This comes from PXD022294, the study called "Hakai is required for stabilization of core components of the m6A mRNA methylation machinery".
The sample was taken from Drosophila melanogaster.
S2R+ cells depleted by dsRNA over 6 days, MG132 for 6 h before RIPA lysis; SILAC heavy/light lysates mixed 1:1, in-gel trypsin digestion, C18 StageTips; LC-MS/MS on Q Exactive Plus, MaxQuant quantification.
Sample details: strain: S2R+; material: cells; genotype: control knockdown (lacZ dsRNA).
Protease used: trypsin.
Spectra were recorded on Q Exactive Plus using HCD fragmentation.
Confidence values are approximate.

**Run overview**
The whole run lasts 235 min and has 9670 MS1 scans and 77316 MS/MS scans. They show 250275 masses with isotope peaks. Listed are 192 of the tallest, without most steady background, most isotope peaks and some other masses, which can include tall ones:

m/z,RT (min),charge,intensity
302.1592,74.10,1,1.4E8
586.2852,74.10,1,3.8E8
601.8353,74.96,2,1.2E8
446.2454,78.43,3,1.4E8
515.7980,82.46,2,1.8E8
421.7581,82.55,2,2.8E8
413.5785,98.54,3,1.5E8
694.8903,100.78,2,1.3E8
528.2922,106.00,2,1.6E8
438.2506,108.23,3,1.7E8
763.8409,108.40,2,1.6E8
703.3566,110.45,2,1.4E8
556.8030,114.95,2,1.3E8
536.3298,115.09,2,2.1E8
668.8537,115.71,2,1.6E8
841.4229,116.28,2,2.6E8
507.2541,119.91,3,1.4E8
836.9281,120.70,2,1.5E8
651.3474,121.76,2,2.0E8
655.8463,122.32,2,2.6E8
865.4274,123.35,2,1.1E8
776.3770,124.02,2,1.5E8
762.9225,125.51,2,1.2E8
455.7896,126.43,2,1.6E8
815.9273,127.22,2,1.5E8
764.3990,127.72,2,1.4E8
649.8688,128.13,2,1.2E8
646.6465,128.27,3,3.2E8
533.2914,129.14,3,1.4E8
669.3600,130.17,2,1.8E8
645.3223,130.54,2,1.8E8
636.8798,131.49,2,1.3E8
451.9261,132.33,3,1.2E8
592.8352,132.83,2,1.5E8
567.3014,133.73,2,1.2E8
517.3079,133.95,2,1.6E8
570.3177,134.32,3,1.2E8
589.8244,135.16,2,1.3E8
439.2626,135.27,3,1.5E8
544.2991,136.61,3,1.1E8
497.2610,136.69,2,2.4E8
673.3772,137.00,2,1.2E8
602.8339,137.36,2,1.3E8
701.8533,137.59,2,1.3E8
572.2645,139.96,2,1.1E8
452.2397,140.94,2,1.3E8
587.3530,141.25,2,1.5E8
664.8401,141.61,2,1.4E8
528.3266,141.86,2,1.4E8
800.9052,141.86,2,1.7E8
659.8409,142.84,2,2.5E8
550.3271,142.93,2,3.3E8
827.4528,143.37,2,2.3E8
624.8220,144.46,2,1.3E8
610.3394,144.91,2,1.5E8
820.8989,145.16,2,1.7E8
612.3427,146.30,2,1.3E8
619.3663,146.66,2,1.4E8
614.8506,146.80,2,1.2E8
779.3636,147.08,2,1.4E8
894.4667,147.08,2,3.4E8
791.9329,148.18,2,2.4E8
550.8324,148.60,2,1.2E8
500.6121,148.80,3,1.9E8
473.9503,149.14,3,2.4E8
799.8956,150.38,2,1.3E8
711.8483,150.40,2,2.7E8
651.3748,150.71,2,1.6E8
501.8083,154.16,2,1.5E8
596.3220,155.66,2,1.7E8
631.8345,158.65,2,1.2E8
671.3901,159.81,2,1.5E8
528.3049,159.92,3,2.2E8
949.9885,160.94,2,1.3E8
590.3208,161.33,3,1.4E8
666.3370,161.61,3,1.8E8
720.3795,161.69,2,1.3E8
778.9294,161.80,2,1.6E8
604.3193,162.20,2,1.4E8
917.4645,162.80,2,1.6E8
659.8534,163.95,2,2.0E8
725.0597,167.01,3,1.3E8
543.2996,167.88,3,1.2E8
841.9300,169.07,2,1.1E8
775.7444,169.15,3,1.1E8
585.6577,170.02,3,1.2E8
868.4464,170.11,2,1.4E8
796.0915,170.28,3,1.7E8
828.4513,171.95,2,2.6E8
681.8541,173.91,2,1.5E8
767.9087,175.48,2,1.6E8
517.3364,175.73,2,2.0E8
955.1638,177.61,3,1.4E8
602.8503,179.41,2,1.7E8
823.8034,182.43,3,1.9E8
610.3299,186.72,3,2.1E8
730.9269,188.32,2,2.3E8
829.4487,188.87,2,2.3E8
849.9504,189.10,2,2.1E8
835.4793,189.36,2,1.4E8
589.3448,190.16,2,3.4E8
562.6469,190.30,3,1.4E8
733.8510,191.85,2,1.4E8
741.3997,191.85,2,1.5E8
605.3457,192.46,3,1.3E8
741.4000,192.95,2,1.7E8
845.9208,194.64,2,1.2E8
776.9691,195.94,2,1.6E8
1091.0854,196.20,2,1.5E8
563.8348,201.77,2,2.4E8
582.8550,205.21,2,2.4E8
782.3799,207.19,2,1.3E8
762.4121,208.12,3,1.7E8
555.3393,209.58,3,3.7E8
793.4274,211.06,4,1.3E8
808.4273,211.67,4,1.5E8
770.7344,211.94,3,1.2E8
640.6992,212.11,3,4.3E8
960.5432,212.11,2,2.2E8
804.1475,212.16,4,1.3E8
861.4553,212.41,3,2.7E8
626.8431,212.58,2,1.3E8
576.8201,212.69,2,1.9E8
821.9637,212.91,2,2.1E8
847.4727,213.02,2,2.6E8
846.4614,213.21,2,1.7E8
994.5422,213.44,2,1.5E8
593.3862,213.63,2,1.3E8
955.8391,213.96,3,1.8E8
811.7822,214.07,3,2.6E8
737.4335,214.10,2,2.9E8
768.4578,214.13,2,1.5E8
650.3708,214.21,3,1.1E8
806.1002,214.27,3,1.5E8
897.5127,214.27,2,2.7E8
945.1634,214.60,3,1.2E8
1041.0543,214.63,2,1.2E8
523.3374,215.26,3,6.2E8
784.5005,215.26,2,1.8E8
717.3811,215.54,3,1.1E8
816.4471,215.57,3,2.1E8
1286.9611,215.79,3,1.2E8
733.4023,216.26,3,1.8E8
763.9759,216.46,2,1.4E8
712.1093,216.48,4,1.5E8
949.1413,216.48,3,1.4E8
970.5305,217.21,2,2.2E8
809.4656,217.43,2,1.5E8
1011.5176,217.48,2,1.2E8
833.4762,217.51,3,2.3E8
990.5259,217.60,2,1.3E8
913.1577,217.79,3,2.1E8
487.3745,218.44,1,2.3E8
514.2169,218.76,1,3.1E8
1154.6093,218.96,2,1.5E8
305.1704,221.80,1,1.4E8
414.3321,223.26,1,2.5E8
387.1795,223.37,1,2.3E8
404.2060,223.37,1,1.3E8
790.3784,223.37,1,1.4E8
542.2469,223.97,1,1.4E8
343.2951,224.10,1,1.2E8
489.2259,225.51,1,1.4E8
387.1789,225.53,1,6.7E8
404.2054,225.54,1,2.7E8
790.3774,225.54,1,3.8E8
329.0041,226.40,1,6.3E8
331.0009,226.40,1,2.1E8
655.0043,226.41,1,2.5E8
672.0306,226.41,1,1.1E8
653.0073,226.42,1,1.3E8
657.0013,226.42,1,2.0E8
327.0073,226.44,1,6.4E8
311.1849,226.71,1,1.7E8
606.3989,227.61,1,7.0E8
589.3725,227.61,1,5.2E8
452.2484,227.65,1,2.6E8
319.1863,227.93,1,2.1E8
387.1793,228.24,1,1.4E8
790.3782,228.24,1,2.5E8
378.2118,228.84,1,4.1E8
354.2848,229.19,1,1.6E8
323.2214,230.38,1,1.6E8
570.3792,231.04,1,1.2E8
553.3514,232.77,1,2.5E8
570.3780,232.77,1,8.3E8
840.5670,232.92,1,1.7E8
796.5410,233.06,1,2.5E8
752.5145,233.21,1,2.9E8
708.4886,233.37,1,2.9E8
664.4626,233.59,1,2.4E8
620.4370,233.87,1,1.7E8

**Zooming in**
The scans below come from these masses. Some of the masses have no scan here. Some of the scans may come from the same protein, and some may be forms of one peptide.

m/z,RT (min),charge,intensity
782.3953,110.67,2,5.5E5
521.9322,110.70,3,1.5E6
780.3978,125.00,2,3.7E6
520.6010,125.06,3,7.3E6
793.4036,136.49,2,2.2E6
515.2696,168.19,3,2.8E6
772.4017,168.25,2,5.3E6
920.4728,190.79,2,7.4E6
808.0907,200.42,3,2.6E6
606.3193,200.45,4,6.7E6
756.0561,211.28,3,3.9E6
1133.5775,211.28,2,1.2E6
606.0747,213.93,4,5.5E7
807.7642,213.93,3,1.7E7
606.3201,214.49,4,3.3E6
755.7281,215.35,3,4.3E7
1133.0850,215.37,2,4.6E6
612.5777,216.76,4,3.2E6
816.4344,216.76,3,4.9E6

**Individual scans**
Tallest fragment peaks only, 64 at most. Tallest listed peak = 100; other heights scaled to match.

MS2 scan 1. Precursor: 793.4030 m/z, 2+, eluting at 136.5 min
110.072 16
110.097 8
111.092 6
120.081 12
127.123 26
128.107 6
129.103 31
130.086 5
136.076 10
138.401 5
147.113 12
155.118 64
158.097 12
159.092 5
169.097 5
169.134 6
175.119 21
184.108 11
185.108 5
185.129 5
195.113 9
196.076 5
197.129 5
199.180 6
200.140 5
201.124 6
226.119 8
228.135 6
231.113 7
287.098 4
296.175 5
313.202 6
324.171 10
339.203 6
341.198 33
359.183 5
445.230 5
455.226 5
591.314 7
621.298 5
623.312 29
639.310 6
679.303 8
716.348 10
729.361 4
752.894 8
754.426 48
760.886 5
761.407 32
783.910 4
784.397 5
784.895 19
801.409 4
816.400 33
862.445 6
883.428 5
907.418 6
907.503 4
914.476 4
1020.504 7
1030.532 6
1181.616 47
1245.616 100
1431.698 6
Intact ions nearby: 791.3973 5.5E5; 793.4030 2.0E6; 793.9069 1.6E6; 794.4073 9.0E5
Call: (+26)-KWPQLIDEM(ox)VER
Confidence: probable
Protein: Exportin-2 (Cse1, Q9XZU1)
What each peak is:
a1	127.123
b1	155.118
imm W	159.092
y1	175.119
internal-PQ	226.119
a2	313.202
b2-NH3	324.171
internal-PQL	339.203
b2	341.198
y10-CH4SO^2	591.314
y10^2	623.312
y5	679.303
y11^2	716.348
parent-CH4SO^2	761.407
parent-H2O^2	784.397
parent-NH3^2	784.895
y7	907.418
b7	907.503
y8	1020.504
y10-CH4SO	1181.616
y10	1245.616
y11	1431.698

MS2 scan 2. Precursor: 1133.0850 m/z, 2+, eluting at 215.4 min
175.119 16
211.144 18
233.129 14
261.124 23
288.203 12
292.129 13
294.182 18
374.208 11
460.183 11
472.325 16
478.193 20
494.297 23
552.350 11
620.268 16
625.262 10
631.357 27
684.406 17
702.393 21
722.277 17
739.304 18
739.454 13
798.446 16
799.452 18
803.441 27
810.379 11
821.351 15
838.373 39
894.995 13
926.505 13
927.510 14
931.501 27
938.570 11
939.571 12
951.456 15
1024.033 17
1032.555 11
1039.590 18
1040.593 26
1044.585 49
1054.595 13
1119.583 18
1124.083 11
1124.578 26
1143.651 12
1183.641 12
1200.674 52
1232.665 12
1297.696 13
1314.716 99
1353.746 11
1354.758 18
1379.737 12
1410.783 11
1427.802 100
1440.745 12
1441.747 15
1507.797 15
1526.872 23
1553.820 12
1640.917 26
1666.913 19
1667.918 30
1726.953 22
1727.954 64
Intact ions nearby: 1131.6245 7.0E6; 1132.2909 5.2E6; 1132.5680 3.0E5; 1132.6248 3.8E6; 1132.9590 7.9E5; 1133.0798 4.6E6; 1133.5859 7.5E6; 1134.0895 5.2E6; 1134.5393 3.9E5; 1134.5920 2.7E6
Call: FASGDFNVINGVLQTAHSLFK
Confidence: confident
Protein: Exportin-2 (Cse1, Q9XZU1)
What each peak is:
y2	294.182
b5-H2O	460.183
b5	478.193
y4	494.297
b6	625.262
y5	631.357
y6	702.393
b7-NH3	722.277
b7	739.304
y7	803.441
a8	810.379
b8-NH3	821.351
b8	838.373
y8	931.501
b9	951.456
y19^2	1024.033
y9	1044.585
parent-H2O^2	1124.083
parent-NH3^2	1124.578
y10	1143.651
y11-NH3	1183.641
y11	1200.674
y12-NH3	1297.696
y12	1314.716
y13-NH3	1410.783
y13	1427.802
y14	1526.872
y15	1640.917

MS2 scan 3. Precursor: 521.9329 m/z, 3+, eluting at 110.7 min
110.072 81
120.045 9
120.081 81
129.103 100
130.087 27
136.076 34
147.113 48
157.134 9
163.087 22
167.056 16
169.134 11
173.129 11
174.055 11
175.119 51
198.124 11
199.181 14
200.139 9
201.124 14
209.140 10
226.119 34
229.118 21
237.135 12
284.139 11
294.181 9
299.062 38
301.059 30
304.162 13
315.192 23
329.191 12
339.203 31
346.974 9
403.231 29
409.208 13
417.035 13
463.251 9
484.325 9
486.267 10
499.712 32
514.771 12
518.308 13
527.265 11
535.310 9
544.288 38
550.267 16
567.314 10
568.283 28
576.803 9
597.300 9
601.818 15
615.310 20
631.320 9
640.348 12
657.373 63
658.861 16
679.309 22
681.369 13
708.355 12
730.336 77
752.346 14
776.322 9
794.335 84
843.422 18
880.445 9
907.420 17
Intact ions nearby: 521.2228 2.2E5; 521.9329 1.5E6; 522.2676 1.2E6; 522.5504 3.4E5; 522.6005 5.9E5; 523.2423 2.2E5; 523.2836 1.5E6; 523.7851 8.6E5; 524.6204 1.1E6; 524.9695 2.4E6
Compared with scan 1, this peptide measures about 22.01 Da lighter. Recurring here: scan 1's y1, y5 and y7.
Call: KW(kyn)PQLIDEM(ox)VER
Confidence: probable
Protein: Exportin-2 (Cse1, Q9XZU1)
What each peak is:
y1	175.119
y2	304.162
b5^2	329.191
internal-PQL	339.203
y3	403.231
y4-CH4SO	486.267
b4-NH3	527.265
b4	544.288
y4	550.267
internal-PQLID	567.314
y5-CH4SO	615.310
b5-NH3	640.348
b5	657.373
y5	679.309
y6-CH4SO	730.336
y6-H2O	776.322
y6	794.335
y7-CH4SO	843.422
y7	907.420

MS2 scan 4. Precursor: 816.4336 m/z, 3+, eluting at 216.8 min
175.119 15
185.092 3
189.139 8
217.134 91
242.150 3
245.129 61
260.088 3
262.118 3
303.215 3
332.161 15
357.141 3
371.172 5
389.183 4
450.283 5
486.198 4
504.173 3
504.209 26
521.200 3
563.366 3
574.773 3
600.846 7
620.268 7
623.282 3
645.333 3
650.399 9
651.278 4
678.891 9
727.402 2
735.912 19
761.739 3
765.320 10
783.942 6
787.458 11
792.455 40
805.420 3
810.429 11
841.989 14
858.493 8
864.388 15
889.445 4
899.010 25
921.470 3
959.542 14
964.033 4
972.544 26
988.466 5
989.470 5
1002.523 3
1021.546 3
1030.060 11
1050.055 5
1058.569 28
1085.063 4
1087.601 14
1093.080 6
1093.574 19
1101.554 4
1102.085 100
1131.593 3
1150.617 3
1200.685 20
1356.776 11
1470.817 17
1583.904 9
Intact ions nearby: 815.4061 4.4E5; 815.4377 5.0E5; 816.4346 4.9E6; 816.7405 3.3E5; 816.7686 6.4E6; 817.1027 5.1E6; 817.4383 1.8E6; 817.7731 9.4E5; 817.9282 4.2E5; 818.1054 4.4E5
Call: (+26)-FASGDFNVINGVLQTAHSLFKR
Confidence: probable
Protein: Exportin-2 (Cse1, Q9XZU1)
What each peak is:
y1	175.119
a2	217.134
internal-LQ	242.150
b2	245.129
internal-SGD	260.088
internal-FN	262.118
y2	303.215
b3	332.161
b4-H2O	371.172
b4	389.183
y3	450.283
b5-H2O	486.198
b5	504.209
y4	563.366
y10^2	600.846
a6	623.282
y5	650.399
b6	651.278
y12^2	678.891
y13-NH3^2	727.402
y13^2	735.912
b7	765.320
y14-NH3^2	783.942
y6	787.458
y14^2	792.455
parent-H2O^3	810.429
y15^2	841.989
y7	858.493
b8	864.388
y16^2	899.010
y8	959.542
y17-NH3^2	964.033
y17^2	972.544
y18-NH3^2	1021.546
y18^2	1030.060
y19-NH3^2	1050.055
y19^2	1058.569
y9	1087.601
y20-H2O^2	1093.080
y20-NH3^2	1093.574
y20^2	1102.085
y10	1200.685
y12	1356.776
y13	1470.817
y14	1583.904

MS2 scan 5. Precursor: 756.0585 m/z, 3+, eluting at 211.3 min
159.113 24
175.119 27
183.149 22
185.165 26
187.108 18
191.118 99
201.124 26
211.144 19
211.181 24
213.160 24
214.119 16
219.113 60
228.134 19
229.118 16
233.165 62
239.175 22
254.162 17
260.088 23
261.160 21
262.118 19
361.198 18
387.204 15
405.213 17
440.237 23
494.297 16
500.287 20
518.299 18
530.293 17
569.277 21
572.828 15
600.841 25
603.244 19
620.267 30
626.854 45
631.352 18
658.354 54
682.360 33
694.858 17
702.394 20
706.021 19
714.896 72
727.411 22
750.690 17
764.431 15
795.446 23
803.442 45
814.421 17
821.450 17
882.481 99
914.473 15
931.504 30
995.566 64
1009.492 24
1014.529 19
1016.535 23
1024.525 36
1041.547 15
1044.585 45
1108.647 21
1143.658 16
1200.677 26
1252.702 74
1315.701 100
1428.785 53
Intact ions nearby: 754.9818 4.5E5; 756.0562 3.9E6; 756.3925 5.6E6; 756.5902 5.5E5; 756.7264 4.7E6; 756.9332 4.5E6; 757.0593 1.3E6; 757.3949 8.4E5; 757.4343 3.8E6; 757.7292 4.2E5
Compared with scan 2, this peptide measures about 1.00 Da heavier. Shared peaks include scan 2's y4, y5, y6, y7, y8, y9, y10 and y11. Moved by the same mass, divided by the ion's charge: that scan's y12 to 1315.701, y13 to 1428.785, y19^2 to 1024.525.
Call: FASGDFNVIN(deam)GVLQTAHSLFK
Confidence: confident
Protein: Exportin-2 (Cse1, Q9XZU1)
What each peak is:
a2	191.118
b2	219.113
internal-SGD	260.088
y4	494.297
y11^2	600.841
y5	631.352
y12^2	658.354
y6	702.394
y13^2	714.896
y14^2	764.431
y7	803.442
y15^2	821.450
y8-NH3	914.473
y8	931.504
y19^2	1024.525
y9	1044.585
y10	1143.658
y11	1200.677
y12	1315.701
y13	1428.785

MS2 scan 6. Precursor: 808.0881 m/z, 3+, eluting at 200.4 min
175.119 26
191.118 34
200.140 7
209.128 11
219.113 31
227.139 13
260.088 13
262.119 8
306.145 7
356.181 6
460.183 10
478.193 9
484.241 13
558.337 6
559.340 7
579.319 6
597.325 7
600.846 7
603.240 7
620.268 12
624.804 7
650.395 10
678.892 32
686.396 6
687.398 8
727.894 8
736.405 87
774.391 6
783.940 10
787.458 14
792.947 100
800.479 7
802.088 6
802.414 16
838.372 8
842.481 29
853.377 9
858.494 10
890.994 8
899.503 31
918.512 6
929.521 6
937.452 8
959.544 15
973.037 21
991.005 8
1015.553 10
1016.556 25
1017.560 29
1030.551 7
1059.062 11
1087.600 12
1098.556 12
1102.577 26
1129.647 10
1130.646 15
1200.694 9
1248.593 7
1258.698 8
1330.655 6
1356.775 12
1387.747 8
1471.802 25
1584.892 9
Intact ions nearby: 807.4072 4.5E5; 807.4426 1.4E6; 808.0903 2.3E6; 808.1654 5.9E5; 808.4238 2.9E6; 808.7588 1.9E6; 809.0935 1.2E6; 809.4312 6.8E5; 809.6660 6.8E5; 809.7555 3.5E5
Relative to scan 5, this peptide measures about 156.09 Da heavier. Recurring here: scan 5's b2. Shifted by that mass: that scan's y4 to 650.395 (y5 here), y5 to 787.458 (y6 here), y6 to 858.494 (y7 here), y7 to 959.544 (y8 here), y8 to 1087.600 (y9 here).
Call: FASGDFNVIN(deam)GVLQTAHSLFKR
Confidence: confident
Protein: Exportin-2 (Cse1, Q9XZU1)
What each peak is:
y1	175.119
a2	191.118
b2	219.113
internal-SGD	260.088
internal-FN	262.119
b3	306.145
b5-H2O	460.183
b5	478.193
y10^2	600.846
y5	650.395
y12^2	678.892
y13-NH3^2	727.894
y13^2	736.405
y14-H2O^2	783.940
y6	787.458
y14^2	792.947
parent-H2O^3	802.088
parent-NH3^3	802.414
b8	838.372
y15^2	842.481
y7	858.494
y16-NH3^2	890.994
y16^2	899.503
y8	959.544
y17^2	973.037
y18^2	1030.551
y19^2	1059.062
y9	1087.600
y20^2	1102.577
y10	1200.694
y12	1356.775
y13	1471.802
y14	1584.892

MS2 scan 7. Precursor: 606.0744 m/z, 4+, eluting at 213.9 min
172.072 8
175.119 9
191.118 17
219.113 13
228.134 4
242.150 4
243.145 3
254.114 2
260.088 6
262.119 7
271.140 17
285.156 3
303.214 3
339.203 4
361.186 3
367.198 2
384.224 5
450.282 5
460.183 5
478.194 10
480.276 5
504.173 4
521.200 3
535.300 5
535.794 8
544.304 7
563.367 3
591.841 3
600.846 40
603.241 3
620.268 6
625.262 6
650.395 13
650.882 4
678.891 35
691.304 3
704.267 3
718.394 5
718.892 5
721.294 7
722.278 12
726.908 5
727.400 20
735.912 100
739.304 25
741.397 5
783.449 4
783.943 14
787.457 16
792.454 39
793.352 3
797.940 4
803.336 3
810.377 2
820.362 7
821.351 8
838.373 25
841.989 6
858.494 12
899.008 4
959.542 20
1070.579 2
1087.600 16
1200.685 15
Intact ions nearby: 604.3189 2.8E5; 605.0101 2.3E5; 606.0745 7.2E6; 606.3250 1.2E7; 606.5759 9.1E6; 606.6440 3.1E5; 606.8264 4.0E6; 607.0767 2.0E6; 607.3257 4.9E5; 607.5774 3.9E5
Against scan 6, this peptide measures about 0.97 Da lighter. Shared peaks include scan 6's y5, y6, y7, y8, y9, y10, y10^2 and y12^2. Shifted by that mass, divided by the ion's charge: that scan's y13^2 to 735.912, y14^2 to 792.454, y15^2 to 841.989, y16^2 to 899.008.
Call: FASGDFNVINGVLQTAHSLFKR
Confidence: confident
Protein: Exportin-2 (Cse1, Q9XZU1)
What each peak is:
internal-NG	172.072
y1	175.119
a2	191.118
b2	219.113
internal-IN	228.134
internal-LQ	242.150
internal-SGD	260.088
internal-FN	262.119
internal-NGV	271.140
internal-ING	285.156
y2	303.214
internal-FNV	361.186
internal-VING	384.224
y3	450.282
b5-H2O	460.183
b5	478.194
y8^2	480.276
y9-H2O^2	535.300
y9-NH3^2	535.794
y9^2	544.304
y4	563.367
y10-H2O^2	591.841
y10^2	600.846
b6	625.262
y5	650.395
y12^2	678.891
b7-H2O	721.294
b7-NH3	722.278
y13-H2O^2	726.908
y13-NH3^2	727.400
y13^2	735.912
b7	739.304
y14-H2O^2	783.449
y14-NH3^2	783.943
y6	787.457
y14^2	792.454
a8	810.377
b8-H2O	820.362
b8-NH3	821.351
b8	838.373
y15^2	841.989
y7	858.494
y16^2	899.008
y8	959.542
y9-NH3	1070.579
y9	1087.600
y10	1200.685

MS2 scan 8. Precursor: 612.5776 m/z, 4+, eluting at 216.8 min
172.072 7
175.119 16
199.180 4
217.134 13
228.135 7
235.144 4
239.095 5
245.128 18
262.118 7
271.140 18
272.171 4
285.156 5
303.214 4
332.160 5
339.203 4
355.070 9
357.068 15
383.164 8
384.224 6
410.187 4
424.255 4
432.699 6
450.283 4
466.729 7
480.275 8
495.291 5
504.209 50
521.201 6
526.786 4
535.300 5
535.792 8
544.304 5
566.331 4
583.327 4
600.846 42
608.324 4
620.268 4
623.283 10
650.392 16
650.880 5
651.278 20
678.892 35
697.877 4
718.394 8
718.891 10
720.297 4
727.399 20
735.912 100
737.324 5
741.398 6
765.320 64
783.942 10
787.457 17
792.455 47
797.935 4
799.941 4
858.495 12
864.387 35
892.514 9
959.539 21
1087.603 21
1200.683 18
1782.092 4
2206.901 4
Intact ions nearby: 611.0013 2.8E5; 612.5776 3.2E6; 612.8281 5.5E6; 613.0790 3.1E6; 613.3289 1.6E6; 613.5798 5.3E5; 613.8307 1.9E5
Same neutral mass as scan 4, in a different charge state and at about the same time. The peaks in common include that scan's y7, y8, y9, y10, y10^2, y12^2, y13^2 and y14^2.
Call: (+26)-FASGDFNVINGVLQTAHSLFKR
Confidence: probable
Protein: Exportin-2 (Cse1, Q9XZU1)
What each peak is:
internal-NG	172.072
y1	175.119
a2	217.134
internal-IN	228.135
b2	245.128
internal-FN	262.118
internal-NGV	271.140
internal-ING	285.156
y2	303.214
b3	332.160
internal-VING	384.224
y3	450.283
y8^2	480.275
b5	504.209
y9-H2O^2	535.300
y9-NH3^2	535.792
y9^2	544.304
y10^2	600.846
parent-NH3^4	608.324
a6	623.283
b6	651.278
y12^2	678.892
y13-NH3^2	727.399
y13^2	735.912
a7	737.324
b7	765.320
y14-NH3^2	783.942
y6	787.457
y14^2	792.455
y7	858.495
b8	864.387
y8	959.539
y9	1087.603
y10	1200.683

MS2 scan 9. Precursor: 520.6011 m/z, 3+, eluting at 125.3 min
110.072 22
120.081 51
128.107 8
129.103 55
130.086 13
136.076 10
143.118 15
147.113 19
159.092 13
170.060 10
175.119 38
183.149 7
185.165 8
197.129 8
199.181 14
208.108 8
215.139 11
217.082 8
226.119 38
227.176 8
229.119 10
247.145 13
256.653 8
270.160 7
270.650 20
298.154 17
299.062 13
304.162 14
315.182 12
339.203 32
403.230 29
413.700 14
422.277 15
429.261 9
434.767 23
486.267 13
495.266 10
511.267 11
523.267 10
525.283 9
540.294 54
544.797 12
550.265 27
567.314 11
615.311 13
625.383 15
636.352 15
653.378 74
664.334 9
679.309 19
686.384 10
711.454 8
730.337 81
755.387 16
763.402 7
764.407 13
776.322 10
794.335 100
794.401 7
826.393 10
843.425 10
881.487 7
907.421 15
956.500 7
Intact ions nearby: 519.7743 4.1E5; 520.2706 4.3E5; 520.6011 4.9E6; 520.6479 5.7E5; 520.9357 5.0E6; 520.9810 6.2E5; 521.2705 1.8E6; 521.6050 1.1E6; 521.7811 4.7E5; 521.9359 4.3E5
Compared with scan 3, this peptide measures about 4.00 Da lighter. Recurring here: scan 3's y1, y2, y3, y4, y5, y6 and y7. Moved by the same mass: scan 3's b4 to 540.294, b5 to 653.378.
Call: KWPQLIDEM(ox)VER
Confidence: confident
Protein: Exportin-2 (Cse1, Q9XZU1)
What each peak is:
imm W	159.092
y1	175.119
b4^2	270.650
b2-NH3	298.154
y2	304.162
b2	315.182
internal-PQL	339.203
y3	403.230
y4-CH4SO	486.267
b4-NH3	523.267
internal-WPQL	525.283
b4	540.294
y4	550.265
internal-PQLID	567.314
y5-CH4SO	615.311
a5	625.383
b5-NH3	636.352
b5	653.378
y5	679.309
y6-CH4SO	730.337
y6-H2O	776.322
y6	794.335
y7-CH4SO	843.425
b7	881.487
y7	907.421
y8-CH4SO	956.500

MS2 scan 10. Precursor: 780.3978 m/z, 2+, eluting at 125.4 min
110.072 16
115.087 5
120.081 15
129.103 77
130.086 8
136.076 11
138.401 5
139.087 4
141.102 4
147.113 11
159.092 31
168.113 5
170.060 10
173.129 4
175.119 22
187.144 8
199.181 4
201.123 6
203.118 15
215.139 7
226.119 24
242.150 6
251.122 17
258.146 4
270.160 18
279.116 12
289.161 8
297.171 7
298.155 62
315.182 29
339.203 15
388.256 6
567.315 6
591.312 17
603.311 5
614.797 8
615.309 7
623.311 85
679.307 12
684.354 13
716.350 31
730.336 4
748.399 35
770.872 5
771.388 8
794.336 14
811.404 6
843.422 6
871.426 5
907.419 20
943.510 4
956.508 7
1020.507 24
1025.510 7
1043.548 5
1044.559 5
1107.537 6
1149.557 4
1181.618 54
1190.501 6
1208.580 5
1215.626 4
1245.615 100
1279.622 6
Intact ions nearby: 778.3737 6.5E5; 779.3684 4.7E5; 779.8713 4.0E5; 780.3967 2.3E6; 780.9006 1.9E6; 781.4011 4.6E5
Same neutral mass as scan 9, in a different charge state and at about the same time. The peaks in common include scan 9's b2, y1, y5, y6 and y7.
Call: KWPQLIDEM(ox)VER
Confidence: confident
Protein: Exportin-2 (Cse1, Q9XZU1)
What each peak is:
imm W	159.092
y1	175.119
internal-PQ	226.119
internal-QL	242.150
b2-H2O	297.171
b2-NH3	298.155
b2	315.182
internal-PQL	339.203
internal-PQLID	567.315
y10-CH4SO^2	591.312
y10-NH3^2	614.797
y5-CH4SO	615.309
y10^2	623.311
y5	679.307
y11-CH4SO^2	684.354
y11^2	716.350
y6-CH4SO	730.336
parent-CH4SO^2	748.399
parent-H2O^2	771.388
y6	794.336
y7-CH4SO	843.422
y7	907.419
y8-CH4SO	956.508
y8	1020.507
y10-CH4SO	1181.618
y10	1245.615

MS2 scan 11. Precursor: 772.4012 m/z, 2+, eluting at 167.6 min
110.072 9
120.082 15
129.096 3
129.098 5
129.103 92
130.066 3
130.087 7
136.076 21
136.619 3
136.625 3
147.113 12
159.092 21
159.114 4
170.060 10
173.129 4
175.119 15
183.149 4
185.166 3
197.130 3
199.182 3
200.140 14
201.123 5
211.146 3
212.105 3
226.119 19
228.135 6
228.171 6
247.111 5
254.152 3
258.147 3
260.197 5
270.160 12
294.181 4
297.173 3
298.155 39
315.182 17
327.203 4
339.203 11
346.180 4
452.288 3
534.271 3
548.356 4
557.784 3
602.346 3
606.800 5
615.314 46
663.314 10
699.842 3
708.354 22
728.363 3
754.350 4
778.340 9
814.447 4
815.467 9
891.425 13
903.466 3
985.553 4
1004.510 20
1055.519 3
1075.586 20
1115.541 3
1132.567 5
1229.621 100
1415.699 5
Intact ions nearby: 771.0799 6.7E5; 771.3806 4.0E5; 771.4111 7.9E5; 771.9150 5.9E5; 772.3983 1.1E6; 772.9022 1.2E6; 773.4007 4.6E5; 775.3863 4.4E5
Against scan 10, this peptide measures about 15.99 Da lighter. Shared peaks include that scan's b2 and y1. Moved by the same mass: scan 10's y5 to 663.314, y6 to 778.340, y7 to 891.425, y8 to 1004.510, y10 to 1229.621.
Call: KWPQLIDEMVER
Confidence: confident
Protein: Exportin-2 (Cse1, Q9XZU1)
What each peak is:
imm W	159.092
y1	175.119
internal-PQ	226.119
b2-H2O	297.173
b2-NH3	298.155
b2	315.182
internal-PQL	339.203
internal-PQLI	452.288
y4	534.271
y9-H2O^2	557.784
y10-NH3^2	606.800
y10^2	615.314
y5	663.314
y11-NH3^2	699.842
y11^2	708.354
y6	778.340
y7	891.425
y8	1004.510
y9-NH3	1115.541
y9	1132.567
y10	1229.621
y11	1415.699

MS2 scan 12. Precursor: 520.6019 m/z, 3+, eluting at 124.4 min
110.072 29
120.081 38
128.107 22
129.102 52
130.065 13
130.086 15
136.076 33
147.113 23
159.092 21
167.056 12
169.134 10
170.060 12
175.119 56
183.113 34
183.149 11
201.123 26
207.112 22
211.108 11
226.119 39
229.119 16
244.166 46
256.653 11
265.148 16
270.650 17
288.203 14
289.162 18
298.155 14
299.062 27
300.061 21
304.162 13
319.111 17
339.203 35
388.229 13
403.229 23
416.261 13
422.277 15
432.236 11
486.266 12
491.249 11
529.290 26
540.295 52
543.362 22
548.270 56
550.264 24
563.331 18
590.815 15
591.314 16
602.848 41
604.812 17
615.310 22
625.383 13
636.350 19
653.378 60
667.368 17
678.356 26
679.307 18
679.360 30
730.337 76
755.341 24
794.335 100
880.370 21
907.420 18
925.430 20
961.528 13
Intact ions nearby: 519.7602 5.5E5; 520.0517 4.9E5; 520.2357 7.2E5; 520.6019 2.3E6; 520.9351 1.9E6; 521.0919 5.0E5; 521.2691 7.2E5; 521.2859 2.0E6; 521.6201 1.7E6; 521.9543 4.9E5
The same precursor as scan 9. Recurring here: that scan's b5, y1, y2, y3, y4, y5, y6 and y7.
Call: KWPQLIDEM(ox)VER
Confidence: confident
Protein: Exportin-2 (Cse1, Q9XZU1)
What each peak is:
imm W	159.092
y1	175.119
b4^2	270.650
b2-NH3	298.155
y2	304.162
internal-PQL	339.203
y3	403.229
y4-CH4SO	486.266
b4	540.295
y4	550.264
y5-CH4SO	615.310
a5	625.383
b5-NH3	636.350
b5	653.378
y5	679.307
y6-CH4SO	730.337
y6	794.335
y7	907.420

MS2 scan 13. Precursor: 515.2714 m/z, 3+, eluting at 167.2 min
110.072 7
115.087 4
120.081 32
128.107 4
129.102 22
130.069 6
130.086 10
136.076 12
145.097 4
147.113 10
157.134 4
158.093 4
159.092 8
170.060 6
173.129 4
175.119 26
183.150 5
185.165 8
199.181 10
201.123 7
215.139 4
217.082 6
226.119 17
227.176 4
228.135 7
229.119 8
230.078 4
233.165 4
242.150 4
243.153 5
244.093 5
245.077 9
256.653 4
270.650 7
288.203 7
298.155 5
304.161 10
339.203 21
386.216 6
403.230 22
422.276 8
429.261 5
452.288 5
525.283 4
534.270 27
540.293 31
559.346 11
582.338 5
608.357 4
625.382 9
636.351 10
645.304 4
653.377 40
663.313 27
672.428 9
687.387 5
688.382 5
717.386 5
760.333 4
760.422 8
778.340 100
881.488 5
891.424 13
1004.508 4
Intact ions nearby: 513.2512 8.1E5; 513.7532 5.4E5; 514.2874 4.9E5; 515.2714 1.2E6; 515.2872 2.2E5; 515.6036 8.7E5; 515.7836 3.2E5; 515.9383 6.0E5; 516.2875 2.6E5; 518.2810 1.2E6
Same neutral mass as scan 11, at another charge and at about the same time. Shared peaks include scan 11's y1, y4, y5, y6, y7 and y8.
Call: KWPQLIDEMVER
Confidence: confident
Protein: Exportin-2 (Cse1, Q9XZU1)
What each peak is:
b2^2	158.093
imm W	159.092
y1	175.119
internal-LI-CO	199.181
internal-ID-CO	201.123
internal-DE-CO	217.082
internal-PQ	226.119
internal-LI	227.176
internal-ID	229.119
internal-QL	242.150
internal-DE	245.077
b4^2	270.650
b2-NH3	298.155
y2	304.161
internal-PQL	339.203
y3	403.230
internal-PQLI	452.288
internal-WPQL	525.283
y4	534.270
b4	540.293
a5	625.382
b5-NH3	636.351
y5-H2O	645.304
b5	653.377
y5	663.313
y6-H2O	760.333
y6	778.340
b7	881.488
y7	891.424
y8	1004.508

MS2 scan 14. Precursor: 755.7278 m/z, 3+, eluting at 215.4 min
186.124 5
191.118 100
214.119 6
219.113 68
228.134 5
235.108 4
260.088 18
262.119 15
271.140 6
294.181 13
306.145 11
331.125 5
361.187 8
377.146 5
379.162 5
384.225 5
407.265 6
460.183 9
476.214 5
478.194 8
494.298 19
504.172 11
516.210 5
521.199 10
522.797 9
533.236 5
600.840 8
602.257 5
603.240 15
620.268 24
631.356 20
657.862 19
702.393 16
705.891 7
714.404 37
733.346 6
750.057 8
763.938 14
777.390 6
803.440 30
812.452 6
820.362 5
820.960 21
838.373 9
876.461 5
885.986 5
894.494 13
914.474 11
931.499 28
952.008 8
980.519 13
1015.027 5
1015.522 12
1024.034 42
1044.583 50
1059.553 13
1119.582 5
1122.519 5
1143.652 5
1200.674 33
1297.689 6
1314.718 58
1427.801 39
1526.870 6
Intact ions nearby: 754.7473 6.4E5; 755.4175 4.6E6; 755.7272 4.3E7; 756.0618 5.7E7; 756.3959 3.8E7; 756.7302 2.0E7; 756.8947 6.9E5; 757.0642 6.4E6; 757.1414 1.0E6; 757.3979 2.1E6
The same neutral mass as scan 2, in a different charge state and at about the same time. Shared peaks include scan 2's y8, y9, y10, y11, y12, y13, y14 and y19^2.
Call: FASGDFNVINGVLQTAHSLFK
Confidence: confident
Protein: Exportin-2 (Cse1, Q9XZU1)
What each peak is:
internal-NV-CO	186.124
a2	191.118
internal-NV	214.119
b2	219.113
internal-SGD	260.088
internal-FN	262.119
internal-NGV	271.140
y2	294.181
b3	306.145
internal-ASGD	331.125
internal-FNV	361.187
internal-DFN	377.146
internal-VING	384.225
y3	407.265
b5-H2O	460.183
internal-DFNV	476.214
b5	478.194
y4	494.298
y9^2	522.797
y11^2	600.840
y5	631.356
y12^2	657.862
y6	702.393
y13-NH3^2	705.891
y13^2	714.404
parent-NH3^3	750.057
y14^2	763.938
y7	803.440
y15-NH3^2	812.452
b8-H2O	820.362
y15^2	820.960
b8	838.373
y16-NH3^2	885.986
y16^2	894.494
y8-NH3	914.474
y8	931.499
y17^2	952.008
y18^2	980.519
y19-H2O^2	1015.027
y19-NH3^2	1015.522
y19^2	1024.034
y9	1044.583
y20^2	1059.553
b11	1122.519
y10	1143.652
y11	1200.674
y12-NH3	1297.689
y12	1314.718
y13	1427.801
y14	1526.870
Probably mixed in: VAGTITTLQFLSGVVLM(ox)NDIR (3+, m/z 755.42): b3 228.134, y6 777.390, y7 876.461, y10 1119.582

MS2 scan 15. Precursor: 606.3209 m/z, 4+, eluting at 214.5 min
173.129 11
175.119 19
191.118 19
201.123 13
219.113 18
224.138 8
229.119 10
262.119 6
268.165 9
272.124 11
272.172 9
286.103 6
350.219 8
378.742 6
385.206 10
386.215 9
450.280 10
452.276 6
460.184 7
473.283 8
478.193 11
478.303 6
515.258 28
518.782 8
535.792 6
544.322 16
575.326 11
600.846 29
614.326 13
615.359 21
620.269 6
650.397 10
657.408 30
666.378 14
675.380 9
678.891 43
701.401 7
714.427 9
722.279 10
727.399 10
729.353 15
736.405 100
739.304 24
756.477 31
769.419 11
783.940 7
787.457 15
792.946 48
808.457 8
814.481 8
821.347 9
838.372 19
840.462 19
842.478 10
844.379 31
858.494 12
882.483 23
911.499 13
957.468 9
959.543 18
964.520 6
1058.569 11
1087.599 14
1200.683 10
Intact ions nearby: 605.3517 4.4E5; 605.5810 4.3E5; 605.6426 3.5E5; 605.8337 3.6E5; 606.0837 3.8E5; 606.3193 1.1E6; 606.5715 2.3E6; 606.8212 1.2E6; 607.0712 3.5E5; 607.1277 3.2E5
The same neutral mass as scan 6, in a different charge state, but 14 min later. Shared peaks include that scan's y8, y9, y10, y10^2, y12^2, y13^2, y14^2 and y15^2.
Call: FASGDFNVIN(deam)GVLQTAHSLFKR
Confidence: confident
Protein: Exportin-2 (Cse1, Q9XZU1)
What each peak is:
internal-SL-CO	173.129
y1	175.119
a2	191.118
internal-SL	201.123
b2	219.113
internal-IN(deam)	229.119
internal-FN	262.119
internal-N(deam)GV	272.124
internal-VIN(deam)G	385.206
y3	450.280
b5-H2O	460.184
b5	478.193
y9-NH3^2	535.792
y10^2	600.846
y5	650.397
y12^2	678.891
b7-NH3	722.279
y13-H2O^2	727.399
y13^2	736.405
b7	739.304
y14-H2O^2	783.940
y6	787.457
y14^2	792.946
b8-NH3	821.347
b8	838.372
y15^2	842.478
y7	858.494
y8	959.543
y17-NH3^2	964.520
y9	1087.599
y10	1200.683

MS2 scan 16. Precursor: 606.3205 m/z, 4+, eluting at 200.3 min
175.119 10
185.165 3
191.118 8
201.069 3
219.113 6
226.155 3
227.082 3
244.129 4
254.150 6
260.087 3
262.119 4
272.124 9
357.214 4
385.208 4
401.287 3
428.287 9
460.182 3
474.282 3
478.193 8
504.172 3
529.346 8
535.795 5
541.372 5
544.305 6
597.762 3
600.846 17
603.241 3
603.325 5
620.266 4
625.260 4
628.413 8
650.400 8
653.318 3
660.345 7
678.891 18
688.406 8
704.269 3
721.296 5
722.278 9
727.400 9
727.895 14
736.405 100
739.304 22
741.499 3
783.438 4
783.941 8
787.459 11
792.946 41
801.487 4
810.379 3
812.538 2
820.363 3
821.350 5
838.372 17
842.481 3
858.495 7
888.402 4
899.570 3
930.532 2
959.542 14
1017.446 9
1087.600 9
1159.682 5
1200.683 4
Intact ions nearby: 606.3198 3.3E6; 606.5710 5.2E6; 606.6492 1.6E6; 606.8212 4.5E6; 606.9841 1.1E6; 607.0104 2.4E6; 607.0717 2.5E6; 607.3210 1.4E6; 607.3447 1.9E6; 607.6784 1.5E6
Same precursor as scan 15, but 14 min earlier. The peaks in common include scan 15's y8, y9, y10, y10^2, y12^2, y13^2, y14^2 and y15^2.
Call: FASGDFNVIN(deam)GVLQTAHSLFKR
Confidence: confident
Protein: Exportin-2 (Cse1, Q9XZU1)
What each peak is:
y1	175.119
a2	191.118
b2	219.113
internal-SGD	260.087
internal-FN	262.119
internal-N(deam)GV	272.124
internal-VIN(deam)G	385.208
b5-H2O	460.182
b5	478.193
y9-NH3^2	535.795
y9^2	544.305
y10^2	600.846
b6	625.260
y5	650.400
y12^2	678.891
b7-H2O	721.296
b7-NH3	722.278
y13-H2O^2	727.400
y13-NH3^2	727.895
y13^2	736.405
b7	739.304
y14-H2O^2	783.941
y6	787.459
y14^2	792.946
a8	810.379
b8-H2O	820.363
b8-NH3	821.350
b8	838.372
y15^2	842.481
y7	858.495
y8	959.542
y9	1087.600
y10	1200.683

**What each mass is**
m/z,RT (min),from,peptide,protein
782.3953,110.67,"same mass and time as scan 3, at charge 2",KW(kyn)PQLIDEM(ox)VER,Cse1
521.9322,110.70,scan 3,KW(kyn)PQLIDEM(ox)VER,Cse1
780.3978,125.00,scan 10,KWPQLIDEM(ox)VER,Cse1
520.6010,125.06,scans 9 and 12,KWPQLIDEM(ox)VER,Cse1
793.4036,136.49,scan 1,(+26)-KWPQLIDEM(ox)VER,Cse1
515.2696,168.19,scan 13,KWPQLIDEMVER,Cse1
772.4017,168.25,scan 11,KWPQLIDEMVER,Cse1
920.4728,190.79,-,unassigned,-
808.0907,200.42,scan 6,FASGDFNVIN(deam)GVLQTAHSLFKR,Cse1
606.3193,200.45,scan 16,FASGDFNVIN(deam)GVLQTAHSLFKR,Cse1
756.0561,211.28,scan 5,FASGDFNVIN(deam)GVLQTAHSLFK,Cse1
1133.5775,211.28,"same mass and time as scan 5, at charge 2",FASGDFNVIN(deam)GVLQTAHSLFK,Cse1
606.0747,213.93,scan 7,FASGDFNVINGVLQTAHSLFKR,Cse1
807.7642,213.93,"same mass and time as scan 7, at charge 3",FASGDFNVINGVLQTAHSLFKR,Cse1
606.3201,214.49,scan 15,FASGDFNVIN(deam)GVLQTAHSLFKR,Cse1
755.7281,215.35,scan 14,FASGDFNVINGVLQTAHSLFK,Cse1
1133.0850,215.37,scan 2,FASGDFNVINGVLQTAHSLFK,Cse1
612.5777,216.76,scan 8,(+26)-FASGDFNVINGVLQTAHSLFKR,Cse1
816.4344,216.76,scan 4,(+26)-FASGDFNVINGVLQTAHSLFKR,Cse1

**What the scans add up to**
- Scans 1, 2, 3, 4, 5, 6, 7, 8, 9, 10, 11, 12, 13, 14, 15 and 16: 3 peptides of Exportin-2 (Cse1, Q9XZU1). These scans cover residues 129-162 of its 975 residues.